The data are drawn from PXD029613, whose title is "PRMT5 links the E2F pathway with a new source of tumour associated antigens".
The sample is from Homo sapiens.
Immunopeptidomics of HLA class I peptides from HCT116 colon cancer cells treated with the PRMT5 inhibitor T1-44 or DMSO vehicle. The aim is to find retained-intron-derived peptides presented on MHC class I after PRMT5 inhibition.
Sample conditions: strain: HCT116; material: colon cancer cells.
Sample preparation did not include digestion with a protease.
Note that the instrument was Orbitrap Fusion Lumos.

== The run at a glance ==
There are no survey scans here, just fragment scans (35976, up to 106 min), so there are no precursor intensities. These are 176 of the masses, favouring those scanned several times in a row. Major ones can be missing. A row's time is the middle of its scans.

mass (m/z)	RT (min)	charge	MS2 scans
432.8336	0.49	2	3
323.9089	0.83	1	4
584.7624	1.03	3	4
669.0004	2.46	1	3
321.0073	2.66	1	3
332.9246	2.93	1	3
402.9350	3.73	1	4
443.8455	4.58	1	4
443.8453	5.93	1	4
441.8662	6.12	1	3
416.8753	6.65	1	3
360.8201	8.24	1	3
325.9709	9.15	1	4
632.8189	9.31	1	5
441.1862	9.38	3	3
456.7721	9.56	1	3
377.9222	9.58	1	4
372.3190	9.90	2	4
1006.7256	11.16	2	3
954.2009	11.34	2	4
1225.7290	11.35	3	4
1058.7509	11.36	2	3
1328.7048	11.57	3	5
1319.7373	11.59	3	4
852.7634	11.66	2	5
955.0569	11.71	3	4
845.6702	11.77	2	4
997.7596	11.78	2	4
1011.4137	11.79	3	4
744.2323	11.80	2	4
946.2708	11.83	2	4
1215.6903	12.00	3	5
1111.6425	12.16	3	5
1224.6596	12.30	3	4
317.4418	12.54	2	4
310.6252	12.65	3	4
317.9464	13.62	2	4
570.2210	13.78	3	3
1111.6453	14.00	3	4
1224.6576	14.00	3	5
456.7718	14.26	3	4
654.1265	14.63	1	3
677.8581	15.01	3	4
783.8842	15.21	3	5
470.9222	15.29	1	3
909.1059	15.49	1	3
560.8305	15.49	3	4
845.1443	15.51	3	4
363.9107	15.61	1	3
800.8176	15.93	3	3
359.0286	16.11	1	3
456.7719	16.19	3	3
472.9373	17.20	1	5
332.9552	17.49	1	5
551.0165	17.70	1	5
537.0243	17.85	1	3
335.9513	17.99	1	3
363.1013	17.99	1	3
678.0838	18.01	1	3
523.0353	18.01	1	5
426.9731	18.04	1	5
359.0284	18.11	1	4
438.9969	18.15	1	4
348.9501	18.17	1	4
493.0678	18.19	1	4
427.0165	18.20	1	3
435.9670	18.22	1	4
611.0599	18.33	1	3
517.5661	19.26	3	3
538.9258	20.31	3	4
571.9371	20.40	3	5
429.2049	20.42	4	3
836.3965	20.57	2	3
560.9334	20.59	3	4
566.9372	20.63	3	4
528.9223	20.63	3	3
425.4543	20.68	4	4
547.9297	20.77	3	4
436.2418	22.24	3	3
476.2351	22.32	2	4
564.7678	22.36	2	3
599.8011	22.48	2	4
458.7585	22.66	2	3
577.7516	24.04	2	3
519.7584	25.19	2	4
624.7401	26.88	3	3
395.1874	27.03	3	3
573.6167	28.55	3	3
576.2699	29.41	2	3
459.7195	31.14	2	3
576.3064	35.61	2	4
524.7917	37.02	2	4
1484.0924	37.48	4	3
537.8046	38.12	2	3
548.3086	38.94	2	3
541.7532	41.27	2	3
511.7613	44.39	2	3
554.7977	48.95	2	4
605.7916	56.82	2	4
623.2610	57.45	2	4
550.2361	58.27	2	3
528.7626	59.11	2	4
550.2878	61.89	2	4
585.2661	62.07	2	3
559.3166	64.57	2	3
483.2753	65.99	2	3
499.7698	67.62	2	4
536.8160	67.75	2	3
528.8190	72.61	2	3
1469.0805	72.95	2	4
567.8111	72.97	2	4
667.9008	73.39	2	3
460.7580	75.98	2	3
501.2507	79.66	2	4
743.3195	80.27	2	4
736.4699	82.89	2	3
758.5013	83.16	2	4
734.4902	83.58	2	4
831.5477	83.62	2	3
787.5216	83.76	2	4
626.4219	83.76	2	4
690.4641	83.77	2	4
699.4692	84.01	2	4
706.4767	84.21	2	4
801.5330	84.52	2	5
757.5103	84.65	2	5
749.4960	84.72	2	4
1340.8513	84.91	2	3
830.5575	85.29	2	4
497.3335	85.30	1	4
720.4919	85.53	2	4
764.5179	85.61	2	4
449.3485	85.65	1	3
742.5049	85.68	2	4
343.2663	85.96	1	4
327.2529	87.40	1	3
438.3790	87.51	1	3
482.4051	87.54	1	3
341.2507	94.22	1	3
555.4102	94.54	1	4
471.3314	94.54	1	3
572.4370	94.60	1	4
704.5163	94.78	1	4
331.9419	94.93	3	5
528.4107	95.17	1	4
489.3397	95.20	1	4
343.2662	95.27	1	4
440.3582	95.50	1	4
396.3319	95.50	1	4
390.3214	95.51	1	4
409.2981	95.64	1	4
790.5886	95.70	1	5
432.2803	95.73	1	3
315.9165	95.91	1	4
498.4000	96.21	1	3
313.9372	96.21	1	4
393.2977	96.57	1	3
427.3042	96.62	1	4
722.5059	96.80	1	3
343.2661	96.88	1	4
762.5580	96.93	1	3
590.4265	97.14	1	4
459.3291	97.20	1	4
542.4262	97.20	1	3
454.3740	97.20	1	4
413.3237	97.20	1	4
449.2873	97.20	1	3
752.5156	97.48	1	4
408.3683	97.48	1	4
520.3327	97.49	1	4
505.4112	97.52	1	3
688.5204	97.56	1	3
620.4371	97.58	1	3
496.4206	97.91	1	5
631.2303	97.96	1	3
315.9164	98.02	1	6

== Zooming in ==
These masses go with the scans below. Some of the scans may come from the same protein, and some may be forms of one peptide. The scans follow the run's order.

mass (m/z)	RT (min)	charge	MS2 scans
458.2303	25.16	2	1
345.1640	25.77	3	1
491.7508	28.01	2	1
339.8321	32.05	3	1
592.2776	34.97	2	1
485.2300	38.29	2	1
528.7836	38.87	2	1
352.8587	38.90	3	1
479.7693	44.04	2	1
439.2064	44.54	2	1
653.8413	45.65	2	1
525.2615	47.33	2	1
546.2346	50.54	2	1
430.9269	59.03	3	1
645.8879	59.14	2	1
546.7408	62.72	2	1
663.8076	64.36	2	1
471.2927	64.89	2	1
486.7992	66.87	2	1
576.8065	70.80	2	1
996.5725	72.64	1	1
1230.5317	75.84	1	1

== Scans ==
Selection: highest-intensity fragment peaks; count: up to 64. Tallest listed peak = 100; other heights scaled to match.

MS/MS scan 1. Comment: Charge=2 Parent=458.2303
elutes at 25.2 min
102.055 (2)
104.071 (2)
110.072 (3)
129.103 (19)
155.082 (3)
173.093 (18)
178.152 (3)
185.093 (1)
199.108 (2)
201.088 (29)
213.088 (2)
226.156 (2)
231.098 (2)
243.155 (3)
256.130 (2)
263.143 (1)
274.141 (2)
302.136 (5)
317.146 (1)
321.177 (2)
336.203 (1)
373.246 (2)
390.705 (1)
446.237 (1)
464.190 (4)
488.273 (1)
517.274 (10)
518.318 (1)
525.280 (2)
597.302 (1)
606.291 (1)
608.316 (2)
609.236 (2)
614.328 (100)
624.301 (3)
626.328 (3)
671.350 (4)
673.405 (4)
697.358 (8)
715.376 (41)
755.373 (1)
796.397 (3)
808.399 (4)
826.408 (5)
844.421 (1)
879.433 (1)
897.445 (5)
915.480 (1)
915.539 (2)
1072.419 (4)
Candidate: AETPAREAA (confidence 0.99)
Protein: Ubiquitin thioesterase otulin (OTULIN, Q96BN8)
Fragment ions:
m/z 614.33: y6
m/z 715.38: y7
m/z 201.09: b2
m/z 173.09: a2
m/z 517.27: y5
m/z 697.36: y7-18
m/z 826.41: b8
m/z 302.14: b3
m/z 808.40: b8-18
m/z 626.33: b6
m/z 274.14: a3
m/z 525.28: int PAREA
m/z 213.09: int ET-18
m/z 102.06: immonium E
m/z 199.11: int TP
m/z 231.10: int ET
m/z 608.32: b6-18
m/z 446.24: y4
m/z 844.42: y8
m/z 597.30: y6-17
m/z 755.37: b7

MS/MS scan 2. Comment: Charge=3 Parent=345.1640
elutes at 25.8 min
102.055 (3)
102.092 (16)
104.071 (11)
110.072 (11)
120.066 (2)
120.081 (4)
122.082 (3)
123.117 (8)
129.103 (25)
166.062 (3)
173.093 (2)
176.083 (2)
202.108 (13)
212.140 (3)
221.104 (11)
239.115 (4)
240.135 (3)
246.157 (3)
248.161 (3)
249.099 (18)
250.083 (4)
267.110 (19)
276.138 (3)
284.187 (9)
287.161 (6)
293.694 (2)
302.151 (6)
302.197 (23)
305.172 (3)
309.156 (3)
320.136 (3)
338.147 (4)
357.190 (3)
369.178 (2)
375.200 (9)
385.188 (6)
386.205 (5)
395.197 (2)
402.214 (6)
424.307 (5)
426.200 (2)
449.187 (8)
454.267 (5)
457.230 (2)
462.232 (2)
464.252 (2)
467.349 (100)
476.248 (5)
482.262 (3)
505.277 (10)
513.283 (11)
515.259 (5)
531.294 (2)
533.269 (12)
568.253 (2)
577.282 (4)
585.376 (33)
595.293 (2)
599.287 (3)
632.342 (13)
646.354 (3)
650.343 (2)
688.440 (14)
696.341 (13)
Candidate: AEHPGFM(+15.99)KT (confidence 0.90)
Protein: CCR4-NOT transcription complex subunit 10 (CNOT10, Q9H9A5)
Fragment ions:
m/z 696.34: y6
m/z 632.34: y6-64
m/z 110.07: immonium H
m/z 338.15: b3
m/z 120.08: immonium F
m/z 102.06: y1-18
m/z 320.14: b3-18
m/z 248.16: y2
m/z 599.29: y5
m/z 120.07: y1
m/z 395.20: y3
m/z 173.09: a2

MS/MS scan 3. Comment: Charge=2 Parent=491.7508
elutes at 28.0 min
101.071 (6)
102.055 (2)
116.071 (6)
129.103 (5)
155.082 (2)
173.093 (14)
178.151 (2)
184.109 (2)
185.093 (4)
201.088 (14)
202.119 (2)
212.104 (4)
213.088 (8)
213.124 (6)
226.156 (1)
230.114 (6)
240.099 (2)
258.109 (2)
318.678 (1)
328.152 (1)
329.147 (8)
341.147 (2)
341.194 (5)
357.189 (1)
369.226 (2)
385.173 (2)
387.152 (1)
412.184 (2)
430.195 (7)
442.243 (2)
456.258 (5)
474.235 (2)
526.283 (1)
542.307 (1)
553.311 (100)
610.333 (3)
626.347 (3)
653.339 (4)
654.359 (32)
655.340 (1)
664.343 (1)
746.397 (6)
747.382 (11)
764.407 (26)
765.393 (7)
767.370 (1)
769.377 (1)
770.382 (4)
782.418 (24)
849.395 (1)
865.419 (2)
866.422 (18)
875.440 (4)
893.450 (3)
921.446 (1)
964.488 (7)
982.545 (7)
Candidate: AEQTPSRPP (confidence 0.99)
Protein: B-cell CLL/lymphoma 9-like protein (BCL9L, Q86UU0)
Fragment ions:
m/z 553.31: y5
m/z 654.36: y6
m/z 764.41: y7-18
m/z 782.42: y7
m/z 201.09: b2
m/z 173.09: a2
m/z 329.15: b3
m/z 765.39: y7-17
m/z 430.20: b4
m/z 213.12: y2
m/z 116.07: y1
m/z 230.11: int QT
m/z 101.07: immonium Q
m/z 341.19: int PSR
m/z 456.26: y4
m/z 185.09: int PS
m/z 212.10: int QT-18
m/z 770.38: b7
m/z 893.45: y8-18
m/z 442.24: int TPSR
m/z 202.12: int QT-28
m/z 412.18: b4-18
m/z 258.11: int EQ
m/z 369.23: y3
m/z 240.10: int EQ-18
m/z 102.06: immonium E
m/z 318.68: y6-18(2+)

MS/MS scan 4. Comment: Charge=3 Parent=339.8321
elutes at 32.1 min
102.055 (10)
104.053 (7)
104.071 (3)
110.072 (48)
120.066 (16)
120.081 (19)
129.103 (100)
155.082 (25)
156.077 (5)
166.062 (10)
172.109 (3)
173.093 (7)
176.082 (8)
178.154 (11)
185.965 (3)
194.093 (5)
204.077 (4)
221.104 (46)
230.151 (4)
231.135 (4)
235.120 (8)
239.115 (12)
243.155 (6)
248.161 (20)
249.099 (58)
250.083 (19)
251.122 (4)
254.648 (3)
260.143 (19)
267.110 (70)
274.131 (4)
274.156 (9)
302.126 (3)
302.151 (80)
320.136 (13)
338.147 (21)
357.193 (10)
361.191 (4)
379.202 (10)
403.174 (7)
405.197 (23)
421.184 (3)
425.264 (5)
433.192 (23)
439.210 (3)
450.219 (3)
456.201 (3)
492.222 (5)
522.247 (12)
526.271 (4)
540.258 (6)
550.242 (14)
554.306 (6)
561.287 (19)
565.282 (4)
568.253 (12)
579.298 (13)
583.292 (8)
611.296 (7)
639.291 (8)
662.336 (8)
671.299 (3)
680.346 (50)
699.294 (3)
Compared with scan 2, this peptide measures about 16.00 Da lighter. The peaks in common include that scan's b3, y1 and y2. Moved by the same mass: that scan's y3 to 379.20, y5 to 583.29, y6 to 680.35.
Candidate: AEHPGFMKT (confidence 0.99)
Protein: CCR4-NOT transcription complex subunit 10 (CNOT10, Q9H9A5)
Fragment ions:
m/z 302.15: int PGF
m/z 680.35: y6
m/z 110.07: immonium H
m/z 433.19: int PGFM
m/z 338.15: b3
m/z 248.16: y2
m/z 120.08: immonium F
m/z 561.29: int PGFMK
m/z 120.07: y1
m/z 320.14: b3-18
m/z 102.06: y1-18
m/z 379.20: y3
m/z 662.34: y6-18
m/z 583.29: y5
m/z 639.29: b6
m/z 173.09: a2
m/z 104.05: immonium M
m/z 611.30: a6
m/z 492.22: b5
m/z 361.19: y3-18
m/z 565.28: y5-18
m/z 230.15: y2-18
m/z 526.27: y4
m/z 231.14: y2-17
m/z 439.21: int HPGF
m/z 421.18: int EHPG

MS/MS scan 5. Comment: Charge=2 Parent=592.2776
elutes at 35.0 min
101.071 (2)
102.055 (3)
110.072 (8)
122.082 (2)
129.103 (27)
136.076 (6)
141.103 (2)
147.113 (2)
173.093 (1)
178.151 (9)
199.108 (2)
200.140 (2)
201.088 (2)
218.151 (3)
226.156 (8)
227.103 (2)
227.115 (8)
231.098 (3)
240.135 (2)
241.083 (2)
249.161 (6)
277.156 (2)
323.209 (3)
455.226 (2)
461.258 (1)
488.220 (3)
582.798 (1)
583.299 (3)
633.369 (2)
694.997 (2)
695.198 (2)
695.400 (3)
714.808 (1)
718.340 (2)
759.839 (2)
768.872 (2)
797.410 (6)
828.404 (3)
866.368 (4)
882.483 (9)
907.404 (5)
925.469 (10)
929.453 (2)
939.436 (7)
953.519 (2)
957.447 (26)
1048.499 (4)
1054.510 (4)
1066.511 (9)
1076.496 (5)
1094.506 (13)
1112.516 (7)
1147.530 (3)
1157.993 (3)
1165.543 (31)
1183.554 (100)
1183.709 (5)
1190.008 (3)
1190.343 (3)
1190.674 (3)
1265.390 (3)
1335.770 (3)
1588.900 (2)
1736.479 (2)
Candidate: EEQWRVEHA (confidence 0.99)
Protein: E3 ubiquitin ligase RNF121 (RNF121, Q9H920)
Fragment ions:
m/z 1183.55: prec
m/z 957.45: b7
m/z 1094.51: b8
m/z 925.47: y7
m/z 1066.51: a8
m/z 110.07: immonium H
m/z 227.12: y2
m/z 939.44: b7-18
m/z 797.41: y6
m/z 1076.50: b8-18
m/z 1054.51: y8
m/z 231.10: a2
m/z 828.40: b6
m/z 102.06: a1
m/z 241.08: b2-18
m/z 101.07: immonium Q
m/z 929.45: a7
m/z 455.23: y4

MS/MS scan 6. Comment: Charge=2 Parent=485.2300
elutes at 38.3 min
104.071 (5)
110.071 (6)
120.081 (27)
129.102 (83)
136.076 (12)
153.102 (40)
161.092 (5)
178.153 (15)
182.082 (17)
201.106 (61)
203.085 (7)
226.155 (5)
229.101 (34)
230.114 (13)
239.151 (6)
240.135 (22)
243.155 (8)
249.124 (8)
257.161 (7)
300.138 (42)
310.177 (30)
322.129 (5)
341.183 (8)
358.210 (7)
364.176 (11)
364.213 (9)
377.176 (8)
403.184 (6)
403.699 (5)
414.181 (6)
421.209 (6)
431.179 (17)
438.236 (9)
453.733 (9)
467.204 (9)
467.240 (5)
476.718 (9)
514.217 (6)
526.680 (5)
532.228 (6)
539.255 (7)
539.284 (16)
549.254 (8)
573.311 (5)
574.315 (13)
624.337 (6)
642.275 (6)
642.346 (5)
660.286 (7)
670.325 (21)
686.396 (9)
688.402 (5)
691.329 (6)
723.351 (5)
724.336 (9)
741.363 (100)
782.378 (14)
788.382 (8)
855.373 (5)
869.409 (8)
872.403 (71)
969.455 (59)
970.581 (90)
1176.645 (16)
Candidate: PMAMTQKY (confidence 0.99)
Protein: Splicing factor 3B subunit 2 (SF3B2, Q13435)
Fragment ions:
m/z 741.36: y6
m/z 872.40: y7
m/z 201.11: a2
m/z 969.46: prec
m/z 300.14: b3
m/z 229.10: b2
m/z 310.18: y2
m/z 670.33: y5
m/z 431.18: b4
m/z 182.08: y1
m/z 539.28: y4
m/z 230.11: int TQ
m/z 136.08: immonium Y
m/z 476.72: prec-17(2+)
m/z 438.24: y3
m/z 724.34: y6-17
m/z 788.38: b7
m/z 257.16: int QK
m/z 660.29: b6
m/z 358.21: int TQK
m/z 203.09: int MA
m/z 642.28: b6-18
m/z 421.21: y3-17
m/z 403.18: a4
m/z 532.23: b5
m/z 514.22: b5-18
m/z 723.35: y6-18
m/z 855.37: y7-17
Likely also present: TSDKPLM(+15.99)Y/2 at m/z 485.73, with y4 539.26, b6 642.35, y6 782.38, y7 869.41

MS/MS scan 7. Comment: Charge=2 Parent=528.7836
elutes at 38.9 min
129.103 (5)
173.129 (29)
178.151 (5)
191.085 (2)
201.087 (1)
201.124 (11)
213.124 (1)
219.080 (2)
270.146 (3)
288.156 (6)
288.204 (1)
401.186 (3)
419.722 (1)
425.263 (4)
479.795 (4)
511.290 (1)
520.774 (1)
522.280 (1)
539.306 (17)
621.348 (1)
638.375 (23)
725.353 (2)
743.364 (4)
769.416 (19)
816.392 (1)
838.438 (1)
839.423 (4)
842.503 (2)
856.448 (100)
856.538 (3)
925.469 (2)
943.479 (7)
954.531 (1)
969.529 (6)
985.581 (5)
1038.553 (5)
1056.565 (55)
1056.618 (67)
Candidate: SLSMVNHRL (confidence 0.99)
Protein: Integrin alpha-3 (ITGA3, P26006)
Fragment ions:
m/z 856.45: y7
m/z 1056.57: prec
m/z 173.13: a2
m/z 638.38: y5
m/z 769.42: y6
m/z 539.31: y4
m/z 201.12: b2
m/z 288.16: b3
m/z 969.53: y8
m/z 425.26: y3
m/z 839.42: y7-17
m/z 270.15: b3-18
m/z 401.19: b4-18
m/z 925.47: b8
m/z 191.09: int SM-28
m/z 219.08: int SM
m/z 419.72: y7-18(2+)
m/z 288.20: y2
m/z 621.35: y5-17
m/z 522.28: y4-17
m/z 838.44: y7-18

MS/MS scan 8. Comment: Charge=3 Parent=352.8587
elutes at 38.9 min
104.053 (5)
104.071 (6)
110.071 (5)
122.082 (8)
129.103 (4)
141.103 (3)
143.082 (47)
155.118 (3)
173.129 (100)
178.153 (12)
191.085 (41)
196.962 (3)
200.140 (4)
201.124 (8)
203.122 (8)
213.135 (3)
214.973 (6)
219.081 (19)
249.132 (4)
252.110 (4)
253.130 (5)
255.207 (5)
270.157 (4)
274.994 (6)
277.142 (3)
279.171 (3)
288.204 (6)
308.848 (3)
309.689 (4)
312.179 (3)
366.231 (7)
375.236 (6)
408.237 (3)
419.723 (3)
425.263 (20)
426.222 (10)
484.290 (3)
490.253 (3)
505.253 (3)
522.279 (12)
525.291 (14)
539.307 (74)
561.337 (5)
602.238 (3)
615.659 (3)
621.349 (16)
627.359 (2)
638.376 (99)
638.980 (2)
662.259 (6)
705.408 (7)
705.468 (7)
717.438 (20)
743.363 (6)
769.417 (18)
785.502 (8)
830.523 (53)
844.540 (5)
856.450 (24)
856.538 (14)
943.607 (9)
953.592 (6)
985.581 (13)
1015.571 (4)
Same neutral mass as scan 7, in a different charge state and at about the same time. The peaks in common include that scan's b2, y2, y3, y4, y5, y6 and y7.
Candidate: SLSMVNHRL (confidence 0.99)
Protein: Integrin alpha-3 (ITGA3, P26006)
Fragment ions:
m/z 173.13: a2
m/z 638.38: y5
m/z 539.31: y4
m/z 191.09: int SM-28
m/z 856.45: y7
m/z 425.26: y3
m/z 219.08: int SM
m/z 769.42: y6
m/z 621.35: y5-17
m/z 522.28: y4-17
m/z 201.12: b2
m/z 288.20: y2
m/z 104.05: immonium M
m/z 110.07: immonium H
m/z 252.11: int NH
m/z 270.16: y4(2+)
m/z 408.24: y3-17
m/z 419.72: y7-18(2+)
m/z 213.14: y3(2+)

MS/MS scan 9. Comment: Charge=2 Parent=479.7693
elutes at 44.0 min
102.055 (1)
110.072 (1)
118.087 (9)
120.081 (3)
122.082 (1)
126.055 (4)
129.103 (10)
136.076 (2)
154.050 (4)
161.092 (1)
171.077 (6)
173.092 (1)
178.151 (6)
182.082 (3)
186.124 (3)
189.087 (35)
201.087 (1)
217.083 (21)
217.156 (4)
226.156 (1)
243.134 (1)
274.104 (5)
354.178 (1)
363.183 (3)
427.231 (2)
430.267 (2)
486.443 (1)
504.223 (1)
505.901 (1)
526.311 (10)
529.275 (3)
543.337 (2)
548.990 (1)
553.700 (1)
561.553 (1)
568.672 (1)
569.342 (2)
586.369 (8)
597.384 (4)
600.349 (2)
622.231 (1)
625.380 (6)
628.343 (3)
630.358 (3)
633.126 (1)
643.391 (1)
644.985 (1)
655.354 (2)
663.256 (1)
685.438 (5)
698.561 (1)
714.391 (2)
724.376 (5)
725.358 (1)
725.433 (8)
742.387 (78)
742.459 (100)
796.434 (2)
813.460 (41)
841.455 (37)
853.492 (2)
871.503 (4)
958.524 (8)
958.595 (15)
Candidate: SEGVRVNVV (confidence 0.99)
Protein: Transcription initiation factor TFIID subunit 6 (TAF6, P49848)
Fragment ions:
m/z 742.46: y7
m/z 742.39: b7
m/z 813.46: a8
m/z 841.46: b8
m/z 189.09: a2
m/z 217.08: b2
m/z 118.09: y1
m/z 586.37: y5
m/z 725.43: y7-17
m/z 724.38: b7-18
m/z 274.10: b3
m/z 685.44: y6
m/z 871.50: y8
m/z 217.16: y2
m/z 628.34: b6
m/z 529.28: b5
m/z 363.18: b7-17(2+)
m/z 714.39: a7
m/z 600.35: a6
m/z 853.49: y8-18
m/z 569.34: y5-17
m/z 430.27: y4
m/z 102.06: immonium E
m/z 725.36: b7-17

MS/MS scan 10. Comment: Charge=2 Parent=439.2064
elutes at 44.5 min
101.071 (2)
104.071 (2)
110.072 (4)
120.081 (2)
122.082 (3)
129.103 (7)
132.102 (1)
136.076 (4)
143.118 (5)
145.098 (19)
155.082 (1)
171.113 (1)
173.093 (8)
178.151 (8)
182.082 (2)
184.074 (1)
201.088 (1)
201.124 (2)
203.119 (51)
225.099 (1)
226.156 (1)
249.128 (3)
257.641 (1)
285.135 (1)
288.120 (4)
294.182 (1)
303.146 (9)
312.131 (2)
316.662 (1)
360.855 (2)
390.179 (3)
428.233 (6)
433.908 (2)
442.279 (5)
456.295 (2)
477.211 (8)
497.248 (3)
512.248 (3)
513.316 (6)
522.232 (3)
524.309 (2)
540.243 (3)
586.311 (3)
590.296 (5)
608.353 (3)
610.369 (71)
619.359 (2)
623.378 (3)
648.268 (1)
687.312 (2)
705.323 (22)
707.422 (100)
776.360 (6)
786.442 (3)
Candidate: TADISSHF (confidence 0.99)
Protein: Dual specificity protein phosphatase 5 (DUSP5, Q16690)
Fragment ions:
m/z 705.32: y6
m/z 145.10: a2
m/z 303.15: y2
m/z 173.09: b2
m/z 477.21: y4
m/z 776.36: y7
m/z 590.30: y5
m/z 288.12: b3
m/z 110.07: immonium H
m/z 390.18: y3
m/z 120.08: immonium F
m/z 687.31: y6-18
m/z 312.13: int SSH
m/z 155.08: b2-18
m/z 285.14: y2-18

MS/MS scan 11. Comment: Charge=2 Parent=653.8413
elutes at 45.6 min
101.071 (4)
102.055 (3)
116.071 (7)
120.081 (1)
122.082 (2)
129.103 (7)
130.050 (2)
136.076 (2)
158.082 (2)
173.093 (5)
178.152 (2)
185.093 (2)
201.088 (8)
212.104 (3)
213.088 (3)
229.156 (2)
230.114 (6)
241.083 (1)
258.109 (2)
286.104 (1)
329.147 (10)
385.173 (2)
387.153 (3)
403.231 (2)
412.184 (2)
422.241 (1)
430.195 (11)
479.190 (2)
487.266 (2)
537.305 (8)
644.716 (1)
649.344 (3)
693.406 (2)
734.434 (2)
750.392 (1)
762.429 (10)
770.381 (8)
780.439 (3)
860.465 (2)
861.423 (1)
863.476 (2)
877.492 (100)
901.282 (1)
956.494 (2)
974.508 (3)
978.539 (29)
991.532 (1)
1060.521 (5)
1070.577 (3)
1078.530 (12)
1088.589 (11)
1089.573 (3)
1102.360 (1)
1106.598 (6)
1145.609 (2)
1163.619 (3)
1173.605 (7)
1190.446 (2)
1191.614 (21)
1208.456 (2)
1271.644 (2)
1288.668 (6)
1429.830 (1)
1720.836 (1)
Relative to scan 3, this peptide measures about 324.18 Da heavier. Shared peaks include that scan's b2, b3, b4, b7 and y1. Moved by the same mass: that scan's y2 to 537.31 (y5 here), y3 to 693.41 (y6 here), y4 to 780.44 (y7 here), y5 to 877.49 (y8 here), y6 to 978.54 (y9 here).
Candidate: AEQTPSRPPNLP (confidence 0.99)
Protein: B-cell CLL/lymphoma 9-like protein (BCL9L, Q86UU0)
Fragment ions:
m/z 877.49: y8
m/z 978.54: y9
m/z 1191.61: b11
m/z 1078.53: b10
m/z 430.20: b4
m/z 1088.59: y10-18
m/z 329.15: b3
m/z 762.43: y7-18
m/z 537.31: y5
m/z 770.38: b7
m/z 201.09: b2
m/z 1173.61: b11-18
m/z 116.07: y1
m/z 1106.60: y10
m/z 230.11: int QT
m/z 173.09: a2
m/z 1060.52: b10-18
m/z 101.07: immonium Q
m/z 649.34: int PSRPPN
m/z 1163.62: a11
m/z 1089.57: y10-17
m/z 212.10: int PN
m/z 780.44: y7
m/z 102.06: immonium E
m/z 185.09: int PS
m/z 860.47: y8-17
m/z 229.16: y2
m/z 412.18: b4-18
m/z 693.41: y6
m/z 258.11: int EQ
m/z 422.24: y4-18

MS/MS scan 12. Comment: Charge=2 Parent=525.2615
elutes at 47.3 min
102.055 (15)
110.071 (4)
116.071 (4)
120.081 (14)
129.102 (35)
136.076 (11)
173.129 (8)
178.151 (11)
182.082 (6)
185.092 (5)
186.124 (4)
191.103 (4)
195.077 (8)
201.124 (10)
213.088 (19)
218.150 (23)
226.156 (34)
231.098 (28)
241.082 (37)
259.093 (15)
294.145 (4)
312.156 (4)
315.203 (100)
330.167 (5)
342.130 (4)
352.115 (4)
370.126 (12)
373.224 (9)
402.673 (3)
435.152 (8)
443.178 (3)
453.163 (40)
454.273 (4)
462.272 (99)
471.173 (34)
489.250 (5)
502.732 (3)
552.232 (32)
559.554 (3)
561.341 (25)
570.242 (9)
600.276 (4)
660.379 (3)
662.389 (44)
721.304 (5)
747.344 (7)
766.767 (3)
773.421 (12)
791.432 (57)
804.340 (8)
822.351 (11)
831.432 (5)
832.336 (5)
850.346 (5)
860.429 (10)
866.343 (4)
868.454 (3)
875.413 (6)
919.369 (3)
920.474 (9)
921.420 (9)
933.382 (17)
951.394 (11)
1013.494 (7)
Candidate: EEETVFPKA (confidence 0.99)
Protein: Nucleolar RNA helicase 2 (DDX21, Q9NR30)
Fragment ions:
m/z 315.20: y3
m/z 462.27: y4
m/z 791.43: y7
m/z 662.39: y6
m/z 241.08: b2-18
m/z 226.16: int PK
m/z 471.17: b4-18
m/z 231.10: a2
m/z 561.34: y5
m/z 218.15: y2
m/z 102.06: a1
m/z 259.09: b2
m/z 120.08: immonium F
m/z 773.42: y7-18
m/z 370.13: b3-18
m/z 201.12: y2-17
m/z 570.24: b5-18
m/z 373.22: int FPK
m/z 920.47: y8
m/z 330.17: int ETV
m/z 312.16: int ETV-18

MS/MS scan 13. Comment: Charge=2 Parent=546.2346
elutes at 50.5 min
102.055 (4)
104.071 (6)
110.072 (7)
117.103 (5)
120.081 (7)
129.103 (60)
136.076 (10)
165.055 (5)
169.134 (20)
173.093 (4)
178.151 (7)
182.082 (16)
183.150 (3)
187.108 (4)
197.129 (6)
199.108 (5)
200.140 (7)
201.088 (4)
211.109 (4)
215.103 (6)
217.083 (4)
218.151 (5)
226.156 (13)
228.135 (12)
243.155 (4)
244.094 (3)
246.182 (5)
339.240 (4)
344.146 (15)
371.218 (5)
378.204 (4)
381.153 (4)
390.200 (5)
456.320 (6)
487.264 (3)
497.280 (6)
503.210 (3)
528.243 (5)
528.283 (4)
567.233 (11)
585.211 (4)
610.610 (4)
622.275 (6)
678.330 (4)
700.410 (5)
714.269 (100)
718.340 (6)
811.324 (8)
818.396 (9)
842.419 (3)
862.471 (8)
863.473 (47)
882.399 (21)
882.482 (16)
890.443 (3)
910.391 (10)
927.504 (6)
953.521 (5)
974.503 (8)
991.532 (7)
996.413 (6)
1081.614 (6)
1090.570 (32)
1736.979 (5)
Candidate: NEHWM(+15.99)PVY (confidence 0.99)
Protein: Carbohydrate sulfotransferase 14 (CHST14, Q8NCH0)
Fragment ions:
m/z 714.27: b5
m/z 882.40: a7
m/z 182.08: y1
m/z 567.23: b4
m/z 136.08: immonium Y
m/z 910.39: b7
m/z 811.32: b6
m/z 110.07: immonium H
m/z 378.20: y3
m/z 102.06: immonium E
m/z 381.15: b3
m/z 244.09: b2

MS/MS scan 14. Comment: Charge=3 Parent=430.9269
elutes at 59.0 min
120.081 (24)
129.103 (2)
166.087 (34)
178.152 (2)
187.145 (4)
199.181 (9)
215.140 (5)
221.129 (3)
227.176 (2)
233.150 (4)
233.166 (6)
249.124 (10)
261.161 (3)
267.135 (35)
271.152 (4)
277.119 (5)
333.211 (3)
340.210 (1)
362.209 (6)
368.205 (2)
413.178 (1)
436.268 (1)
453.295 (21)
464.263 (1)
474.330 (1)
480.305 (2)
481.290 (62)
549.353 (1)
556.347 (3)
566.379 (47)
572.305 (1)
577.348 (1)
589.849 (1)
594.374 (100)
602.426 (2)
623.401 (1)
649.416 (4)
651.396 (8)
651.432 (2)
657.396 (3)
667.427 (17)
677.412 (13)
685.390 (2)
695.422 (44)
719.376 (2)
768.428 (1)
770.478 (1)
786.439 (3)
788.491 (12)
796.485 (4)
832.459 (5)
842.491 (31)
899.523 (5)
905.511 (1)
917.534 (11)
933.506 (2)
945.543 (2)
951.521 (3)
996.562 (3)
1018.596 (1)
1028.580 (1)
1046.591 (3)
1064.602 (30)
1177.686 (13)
Candidate: LLFEGEKKITI (confidence 0.99)
Protein: DNA-directed RNA polymerase II subunit RPB11-a (POLR2J, P52435)
Fragment ions:
m/z 1064.60: y9
m/z 120.08: immonium F
m/z 1177.69: y10
m/z 788.49: y7
m/z 917.53: y8
m/z 199.18: a2
m/z 899.52: y8-18
m/z 215.14: y2-18
m/z 233.15: y2
m/z 1046.59: y9-18
m/z 945.54: b8
m/z 227.18: b2
m/z 602.43: y5
m/z 770.48: y7-18
m/z 474.33: y4

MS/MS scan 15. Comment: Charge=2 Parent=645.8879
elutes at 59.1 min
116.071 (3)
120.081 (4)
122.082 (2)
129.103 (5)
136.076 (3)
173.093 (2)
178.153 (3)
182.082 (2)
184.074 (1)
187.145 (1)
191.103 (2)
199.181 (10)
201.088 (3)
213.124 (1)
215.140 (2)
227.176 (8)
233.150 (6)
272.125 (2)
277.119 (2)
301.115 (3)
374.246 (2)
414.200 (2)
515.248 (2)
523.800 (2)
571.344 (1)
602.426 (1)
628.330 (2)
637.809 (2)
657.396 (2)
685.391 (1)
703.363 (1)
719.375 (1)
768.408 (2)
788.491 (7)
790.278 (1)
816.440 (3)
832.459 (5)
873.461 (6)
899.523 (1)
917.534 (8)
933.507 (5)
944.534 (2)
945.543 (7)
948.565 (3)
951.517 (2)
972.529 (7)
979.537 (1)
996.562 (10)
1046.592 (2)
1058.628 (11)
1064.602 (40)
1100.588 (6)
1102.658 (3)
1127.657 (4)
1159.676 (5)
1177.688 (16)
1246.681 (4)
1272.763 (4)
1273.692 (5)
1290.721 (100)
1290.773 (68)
Same neutral mass as scan 14, in a different charge state and at about the same time. Recurring here: scan 14's b2, b8, y2, y5, y7, y8, y9 and y10.
Candidate: LLFEGEKKITI (confidence 0.99)
Protein: DNA-directed RNA polymerase II subunit RPB11-a (POLR2J, P52435)
Fragment ions:
m/z 1290.77: prec
m/z 1064.60: y9
m/z 1177.69: y10
m/z 1058.63: b9
m/z 199.18: a2
m/z 917.53: y8
m/z 227.18: b2
m/z 945.54: b8
m/z 788.49: y7
m/z 233.15: y2
m/z 1159.68: b10
m/z 120.08: immonium F
m/z 215.14: y2-18
m/z 1046.59: y9-18
m/z 374.25: b3
m/z 523.80: y9-18(2+)
m/z 602.43: y5
m/z 899.52: y8-18

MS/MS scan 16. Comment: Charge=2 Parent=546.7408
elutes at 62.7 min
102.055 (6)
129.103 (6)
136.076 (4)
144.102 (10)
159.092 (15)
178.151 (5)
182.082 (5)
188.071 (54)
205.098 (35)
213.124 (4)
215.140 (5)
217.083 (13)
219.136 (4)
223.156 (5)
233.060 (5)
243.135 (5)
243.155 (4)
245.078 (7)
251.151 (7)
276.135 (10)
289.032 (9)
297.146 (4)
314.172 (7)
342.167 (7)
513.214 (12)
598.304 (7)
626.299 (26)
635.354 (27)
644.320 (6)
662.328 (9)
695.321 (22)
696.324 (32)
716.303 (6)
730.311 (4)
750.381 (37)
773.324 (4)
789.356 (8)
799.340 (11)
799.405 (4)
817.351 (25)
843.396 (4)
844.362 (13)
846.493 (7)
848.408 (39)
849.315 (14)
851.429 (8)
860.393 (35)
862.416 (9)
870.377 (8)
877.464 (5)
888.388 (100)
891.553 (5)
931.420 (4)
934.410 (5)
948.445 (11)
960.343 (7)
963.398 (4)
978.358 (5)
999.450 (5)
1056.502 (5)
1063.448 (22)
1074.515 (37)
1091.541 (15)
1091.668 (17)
Candidate: DEWRETAW (confidence 0.99)
Protein: Pumilio homolog 2 (PUM2, Q8TB72)
Fragment ions:
m/z 888.39: b7
m/z 848.41: y6
m/z 860.39: a7
m/z 205.10: y1
m/z 817.35: b6
m/z 159.09: immonium W
m/z 217.08: a2
m/z 799.34: b6-18
m/z 276.14: y2
m/z 662.33: y5
m/z 789.36: a6
m/z 870.38: b7-18
m/z 245.08: b2
m/z 644.32: y5-18
m/z 102.06: immonium E
m/z 716.30: b5

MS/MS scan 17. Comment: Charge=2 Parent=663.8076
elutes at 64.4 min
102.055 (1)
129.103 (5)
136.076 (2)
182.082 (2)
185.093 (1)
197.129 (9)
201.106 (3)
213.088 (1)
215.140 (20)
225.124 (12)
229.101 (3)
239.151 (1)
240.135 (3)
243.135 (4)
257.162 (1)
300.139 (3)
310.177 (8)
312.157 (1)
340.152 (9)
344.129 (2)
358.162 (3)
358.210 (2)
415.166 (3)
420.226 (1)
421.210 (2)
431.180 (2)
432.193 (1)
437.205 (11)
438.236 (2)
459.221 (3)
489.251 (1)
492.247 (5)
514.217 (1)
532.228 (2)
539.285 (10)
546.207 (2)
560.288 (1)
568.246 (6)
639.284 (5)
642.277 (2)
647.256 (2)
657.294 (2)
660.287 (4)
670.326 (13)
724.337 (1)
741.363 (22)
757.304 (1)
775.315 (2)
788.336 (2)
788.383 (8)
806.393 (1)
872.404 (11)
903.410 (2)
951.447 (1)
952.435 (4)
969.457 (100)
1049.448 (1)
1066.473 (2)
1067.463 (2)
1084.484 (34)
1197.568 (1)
Compared with scan 6, this peptide measures about 357.16 Da heavier. Recurring here: that scan's y1, y2, y3, y4, y5, y6 and y7. Shifted by that mass: that scan's b3 to 657.29 (b6 here), b4 to 788.34 (b7 here).
Candidate: ELDPMAMTQKY (confidence 0.99)
Protein: Splicing factor 3B subunit 2 (SF3B2, Q13435)
Fragment ions:
m/z 969.46: y8
m/z 1084.48: y9
m/z 741.36: y6
m/z 215.14: a2
m/z 670.33: y5
m/z 225.12: b2-18
m/z 437.21: b4-18
m/z 872.40: y7
m/z 539.29: y4
m/z 340.15: b3-18
m/z 310.18: y2
m/z 568.25: b5-18
m/z 639.28: b6-18
m/z 660.29: int PMAMTQ
m/z 243.14: b2
m/z 952.44: y8-17
m/z 300.14: int PMA
m/z 415.17: int DPMA
m/z 201.11: int PM-28
m/z 358.16: b3
m/z 229.10: int PM
m/z 182.08: y1
m/z 438.24: y3
m/z 358.21: int TQK
m/z 657.29: b6
m/z 421.21: y3-17
m/z 788.34: b7
m/z 431.18: int PMAM
m/z 1067.46: y9-17
m/z 1066.47: y9-18
m/z 532.23: int PMAMT
m/z 344.13: int DPM
m/z 136.08: immonium Y
m/z 951.45: y8-18
m/z 257.16: int QK
m/z 724.34: y6-17
m/z 489.25: int MTQK
m/z 185.09: int DP-28
m/z 1197.57: y10
m/z 420.23: y3-18
m/z 102.06: a1
m/z 432.19: int AMTQ
m/z 213.09: int DP

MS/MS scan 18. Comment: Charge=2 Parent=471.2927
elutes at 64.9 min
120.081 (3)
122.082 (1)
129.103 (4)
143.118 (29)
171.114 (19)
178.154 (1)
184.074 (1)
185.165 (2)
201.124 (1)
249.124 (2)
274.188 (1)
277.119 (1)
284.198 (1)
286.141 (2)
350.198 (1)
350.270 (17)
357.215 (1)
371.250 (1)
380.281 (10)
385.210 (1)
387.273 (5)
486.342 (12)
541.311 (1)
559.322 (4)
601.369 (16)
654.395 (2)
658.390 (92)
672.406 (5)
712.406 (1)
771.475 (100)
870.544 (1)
Candidate: AVIGDVIRV (confidence 0.99)
Protein: Nucleolar RNA helicase 2 (DDX21, Q9NR30)
Fragment ions:
m/z 771.48: y7
m/z 658.39: y6
m/z 143.12: a2
m/z 171.11: b2
m/z 601.37: y5
m/z 486.34: y4
m/z 387.27: y3
m/z 286.14: int IGD
m/z 274.19: y2
m/z 385.21: int VIGD
m/z 870.54: y8
m/z 284.20: b3

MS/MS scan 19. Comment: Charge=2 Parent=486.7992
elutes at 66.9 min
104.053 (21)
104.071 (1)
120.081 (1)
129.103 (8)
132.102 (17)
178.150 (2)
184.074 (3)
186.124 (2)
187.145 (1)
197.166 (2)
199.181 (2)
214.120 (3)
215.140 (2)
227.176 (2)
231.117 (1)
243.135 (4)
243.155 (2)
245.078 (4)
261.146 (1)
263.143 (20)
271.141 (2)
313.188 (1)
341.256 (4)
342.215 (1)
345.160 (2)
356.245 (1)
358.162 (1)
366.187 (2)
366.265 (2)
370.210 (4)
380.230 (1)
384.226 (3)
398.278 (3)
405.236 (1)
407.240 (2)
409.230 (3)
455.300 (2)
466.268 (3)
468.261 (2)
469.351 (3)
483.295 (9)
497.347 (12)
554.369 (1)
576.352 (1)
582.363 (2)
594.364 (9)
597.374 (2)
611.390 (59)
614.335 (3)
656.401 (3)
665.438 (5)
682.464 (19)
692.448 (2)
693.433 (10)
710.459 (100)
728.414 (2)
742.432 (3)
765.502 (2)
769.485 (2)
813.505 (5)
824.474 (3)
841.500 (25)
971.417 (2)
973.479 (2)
Candidate: KVLGVNVML (confidence 0.99)
Protein: Cellular retinoic acid-binding protein 2 (CRABP2, P29373)
Fragment ions:
m/z 710.46: b7
m/z 611.39: b6
m/z 841.50: b8
m/z 104.05: immonium M
m/z 263.14: y2
m/z 682.46: a7
m/z 132.10: y1
m/z 497.35: b5
m/z 693.43: b7-17
m/z 594.36: b6-17
m/z 813.51: a8
m/z 370.21: int GVNV
m/z 341.26: b3
m/z 214.12: int VN
m/z 469.35: a5
m/z 384.23: int LGVN
m/z 824.47: b8-17
m/z 398.28: b4
m/z 692.45: b7-18
m/z 271.14: int GVN
m/z 186.12: int VN-28
m/z 345.16: int NVM
m/z 231.12: int VM
m/z 313.19: int VNV

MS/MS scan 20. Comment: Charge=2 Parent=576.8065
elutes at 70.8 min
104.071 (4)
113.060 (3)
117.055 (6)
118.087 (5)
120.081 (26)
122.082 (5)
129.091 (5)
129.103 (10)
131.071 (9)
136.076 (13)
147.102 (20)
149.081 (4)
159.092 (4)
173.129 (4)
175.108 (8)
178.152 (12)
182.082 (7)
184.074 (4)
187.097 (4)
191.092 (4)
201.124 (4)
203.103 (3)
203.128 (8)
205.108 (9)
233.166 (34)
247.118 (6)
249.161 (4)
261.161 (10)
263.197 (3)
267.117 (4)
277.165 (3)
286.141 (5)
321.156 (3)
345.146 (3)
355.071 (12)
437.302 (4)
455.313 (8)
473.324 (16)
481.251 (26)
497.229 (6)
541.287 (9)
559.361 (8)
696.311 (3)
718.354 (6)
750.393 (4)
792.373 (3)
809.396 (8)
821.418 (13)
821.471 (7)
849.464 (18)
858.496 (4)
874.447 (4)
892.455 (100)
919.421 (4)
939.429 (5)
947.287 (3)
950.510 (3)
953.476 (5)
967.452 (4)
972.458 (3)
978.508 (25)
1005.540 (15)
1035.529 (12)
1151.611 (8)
Candidate: FLADRFVEGV (confidence 0.99)
Protein: Methionine--tRNA ligase, cytoplasmic (MARS1, P56192)
Fragment ions:
m/z 892.46: y8
m/z 233.17: a2
m/z 120.08: immonium F
m/z 978.51: b8
m/z 849.46: b7
m/z 1005.54: y9
m/z 821.42: y7
m/z 1035.53: b9
m/z 261.16: b2
m/z 175.11: y2
m/z 821.47: a7
m/z 118.09: y1
m/z 286.14: y3-18
m/z 874.45: y8-18
m/z 750.39: b6
m/z 950.51: a8

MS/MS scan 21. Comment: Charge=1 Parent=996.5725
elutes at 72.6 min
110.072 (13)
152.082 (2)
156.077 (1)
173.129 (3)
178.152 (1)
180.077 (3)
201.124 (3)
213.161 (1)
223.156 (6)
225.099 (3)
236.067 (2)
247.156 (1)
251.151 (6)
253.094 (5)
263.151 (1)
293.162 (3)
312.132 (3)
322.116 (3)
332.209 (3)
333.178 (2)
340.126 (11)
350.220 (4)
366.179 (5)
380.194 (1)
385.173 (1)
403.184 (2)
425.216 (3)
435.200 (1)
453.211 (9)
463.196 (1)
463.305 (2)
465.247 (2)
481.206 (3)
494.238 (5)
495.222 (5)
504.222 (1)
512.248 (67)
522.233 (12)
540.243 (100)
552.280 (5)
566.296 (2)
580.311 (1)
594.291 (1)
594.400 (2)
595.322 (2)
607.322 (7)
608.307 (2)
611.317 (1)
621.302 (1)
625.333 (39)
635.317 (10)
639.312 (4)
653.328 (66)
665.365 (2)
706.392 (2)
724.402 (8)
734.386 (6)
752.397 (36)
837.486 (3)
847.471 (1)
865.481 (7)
Candidate: SLSDHIVLL (confidence 0.99)
Protein: Integrin alpha-3 (ITGA3, P26006)
Fragment ions:
m/z 540.24: b5
m/z 512.25: a5
m/z 653.33: b6
m/z 625.33: a6
m/z 752.40: b7
m/z 110.07: immonium H
m/z 522.23: b5-18
m/z 340.13: int SDH
m/z 635.32: b6-18
m/z 453.21: int LSDH
m/z 724.40: a7
m/z 865.48: b8
m/z 734.39: b7-18
m/z 251.15: int HI
m/z 223.16: int HI-28
m/z 253.09: int DH
m/z 366.18: int DHI
m/z 350.22: int HIV
m/z 225.10: int DH-28
m/z 201.12: b2
m/z 322.12: int SDH-18
m/z 173.13: a2
m/z 837.49: a8
m/z 403.18: b4
m/z 465.25: int DHIV
m/z 594.40: y5
m/z 463.31: int HIVL
m/z 847.47: b8-18
m/z 213.16: int IV
m/z 385.17: b4-18

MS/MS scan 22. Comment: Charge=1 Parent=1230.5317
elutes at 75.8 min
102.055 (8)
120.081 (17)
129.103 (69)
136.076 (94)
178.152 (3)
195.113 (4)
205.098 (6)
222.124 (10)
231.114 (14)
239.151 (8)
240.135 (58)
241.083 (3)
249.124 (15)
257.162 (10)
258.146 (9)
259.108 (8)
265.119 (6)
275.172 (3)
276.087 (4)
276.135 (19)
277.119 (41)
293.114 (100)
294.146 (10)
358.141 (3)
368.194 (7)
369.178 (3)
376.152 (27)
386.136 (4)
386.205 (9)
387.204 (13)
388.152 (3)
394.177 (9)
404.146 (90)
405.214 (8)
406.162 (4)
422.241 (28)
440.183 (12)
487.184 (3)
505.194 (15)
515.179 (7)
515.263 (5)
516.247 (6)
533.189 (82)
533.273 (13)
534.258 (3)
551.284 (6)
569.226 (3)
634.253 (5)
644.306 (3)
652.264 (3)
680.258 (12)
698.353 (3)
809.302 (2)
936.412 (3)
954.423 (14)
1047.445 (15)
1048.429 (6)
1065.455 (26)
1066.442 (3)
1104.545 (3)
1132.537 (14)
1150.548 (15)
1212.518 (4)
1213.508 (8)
Candidate: (-17.03)-QEYEFEKQF (confidence 0.99)
Protein: Very long chain fatty acid elongase 6 (ELOVL6, Q9H5J4)
Fragment ions:
m/z 293.11: int EY
m/z 136.08: immonium Y
m/z 404.15: b3
m/z 533.19: b4
m/z 240.14: int EK-18
m/z 277.12: int EF
m/z 422.24: y3
m/z 376.15: a3
m/z 1065.46: b8
m/z 276.14: y2-18
m/z 120.08: immonium F
m/z 505.19: a4
m/z 1047.45: b8-18
m/z 249.12: int EF-28
m/z 533.27: y4-18
m/z 387.20: int FEK-18
m/z 440.18: int YEF
m/z 680.26: b5
m/z 294.15: y2
m/z 257.16: int KQ
m/z 386.21: int EKQ
m/z 258.15: int EK
m/z 405.21: int FEK
m/z 102.06: immonium E
m/z 1213.51: prec-17
m/z 259.11: int EF-18
m/z 515.18: b4-18
m/z 368.19: int EKQ-18
m/z 265.12: int EY-28
m/z 551.28: y4
m/z 1048.43: b8-17
m/z 406.16: int EFE
m/z 1212.52: prec-18
m/z 241.08: b2
m/z 388.15: int EFE-18
m/z 534.26: y4-17
m/z 652.26: a5
m/z 569.23: int EYEF
m/z 698.35: y5
m/z 809.30: b6

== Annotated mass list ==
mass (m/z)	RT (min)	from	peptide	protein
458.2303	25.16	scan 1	AETPAREAA	OTULIN
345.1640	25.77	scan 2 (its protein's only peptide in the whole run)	AEHPGFM(+15.99)KT	CNOT10 (rests on one peptide)
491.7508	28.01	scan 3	AEQTPSRPP	BCL9L
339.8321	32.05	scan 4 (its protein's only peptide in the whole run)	AEHPGFMKT	CNOT10 (rests on one peptide)
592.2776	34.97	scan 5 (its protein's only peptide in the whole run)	EEQWRVEHA	RNF121 (rests on one peptide)
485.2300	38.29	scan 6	PMAMTQKY	SF3B2
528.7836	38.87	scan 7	SLSMVNHRL	ITGA3
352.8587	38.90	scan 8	SLSMVNHRL	ITGA3
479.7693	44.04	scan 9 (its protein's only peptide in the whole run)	SEGVRVNVV	TAF6 (rests on one peptide)
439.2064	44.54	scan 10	TADISSHF	DUSP5
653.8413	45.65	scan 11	AEQTPSRPPNLP	BCL9L
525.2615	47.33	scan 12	EEETVFPKA	DDX21
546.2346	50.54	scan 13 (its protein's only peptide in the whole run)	NEHWM(+15.99)PVY	CHST14 (rests on one peptide)
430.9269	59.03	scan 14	LLFEGEKKITI	POLR2J
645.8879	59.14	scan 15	LLFEGEKKITI	POLR2J
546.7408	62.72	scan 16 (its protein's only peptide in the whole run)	DEWRETAW	PUM2 (rests on one peptide)
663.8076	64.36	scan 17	ELDPMAMTQKY	SF3B2
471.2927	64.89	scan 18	AVIGDVIRV	DDX21
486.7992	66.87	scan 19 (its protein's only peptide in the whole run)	KVLGVNVML	CRABP2 (rests on one peptide)
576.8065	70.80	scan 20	FLADRFVEGV	MARS1
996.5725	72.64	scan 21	SLSDHIVLL	ITGA3
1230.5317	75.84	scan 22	(-17.03)-QEYEFEKQF	ELOVL6

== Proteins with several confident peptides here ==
- Scans 3 and 11: 2 peptides of B-cell CLL/lymphoma 9-like protein (BCL9L, Q86UU0). These scans cover residues 1367-1378 of its 1499 residues.
- Scans 6 and 17: 2 peptides of Splicing factor 3B subunit 2 (SF3B2, Q13435). These scans cover residues 834-844 of its 895 residues.
- Scans 7, 8 and 21: 2 peptides of Integrin alpha-3 (ITGA3, P26006). These scans cover residues 452-460 and 763-771 of its 1051 residues.
- Scans 12 and 18: 2 peptides of Nucleolar RNA helicase 2 (DDX21, Q9NR30). These scans cover residues 47-55 and 425-433 of its 783 residues.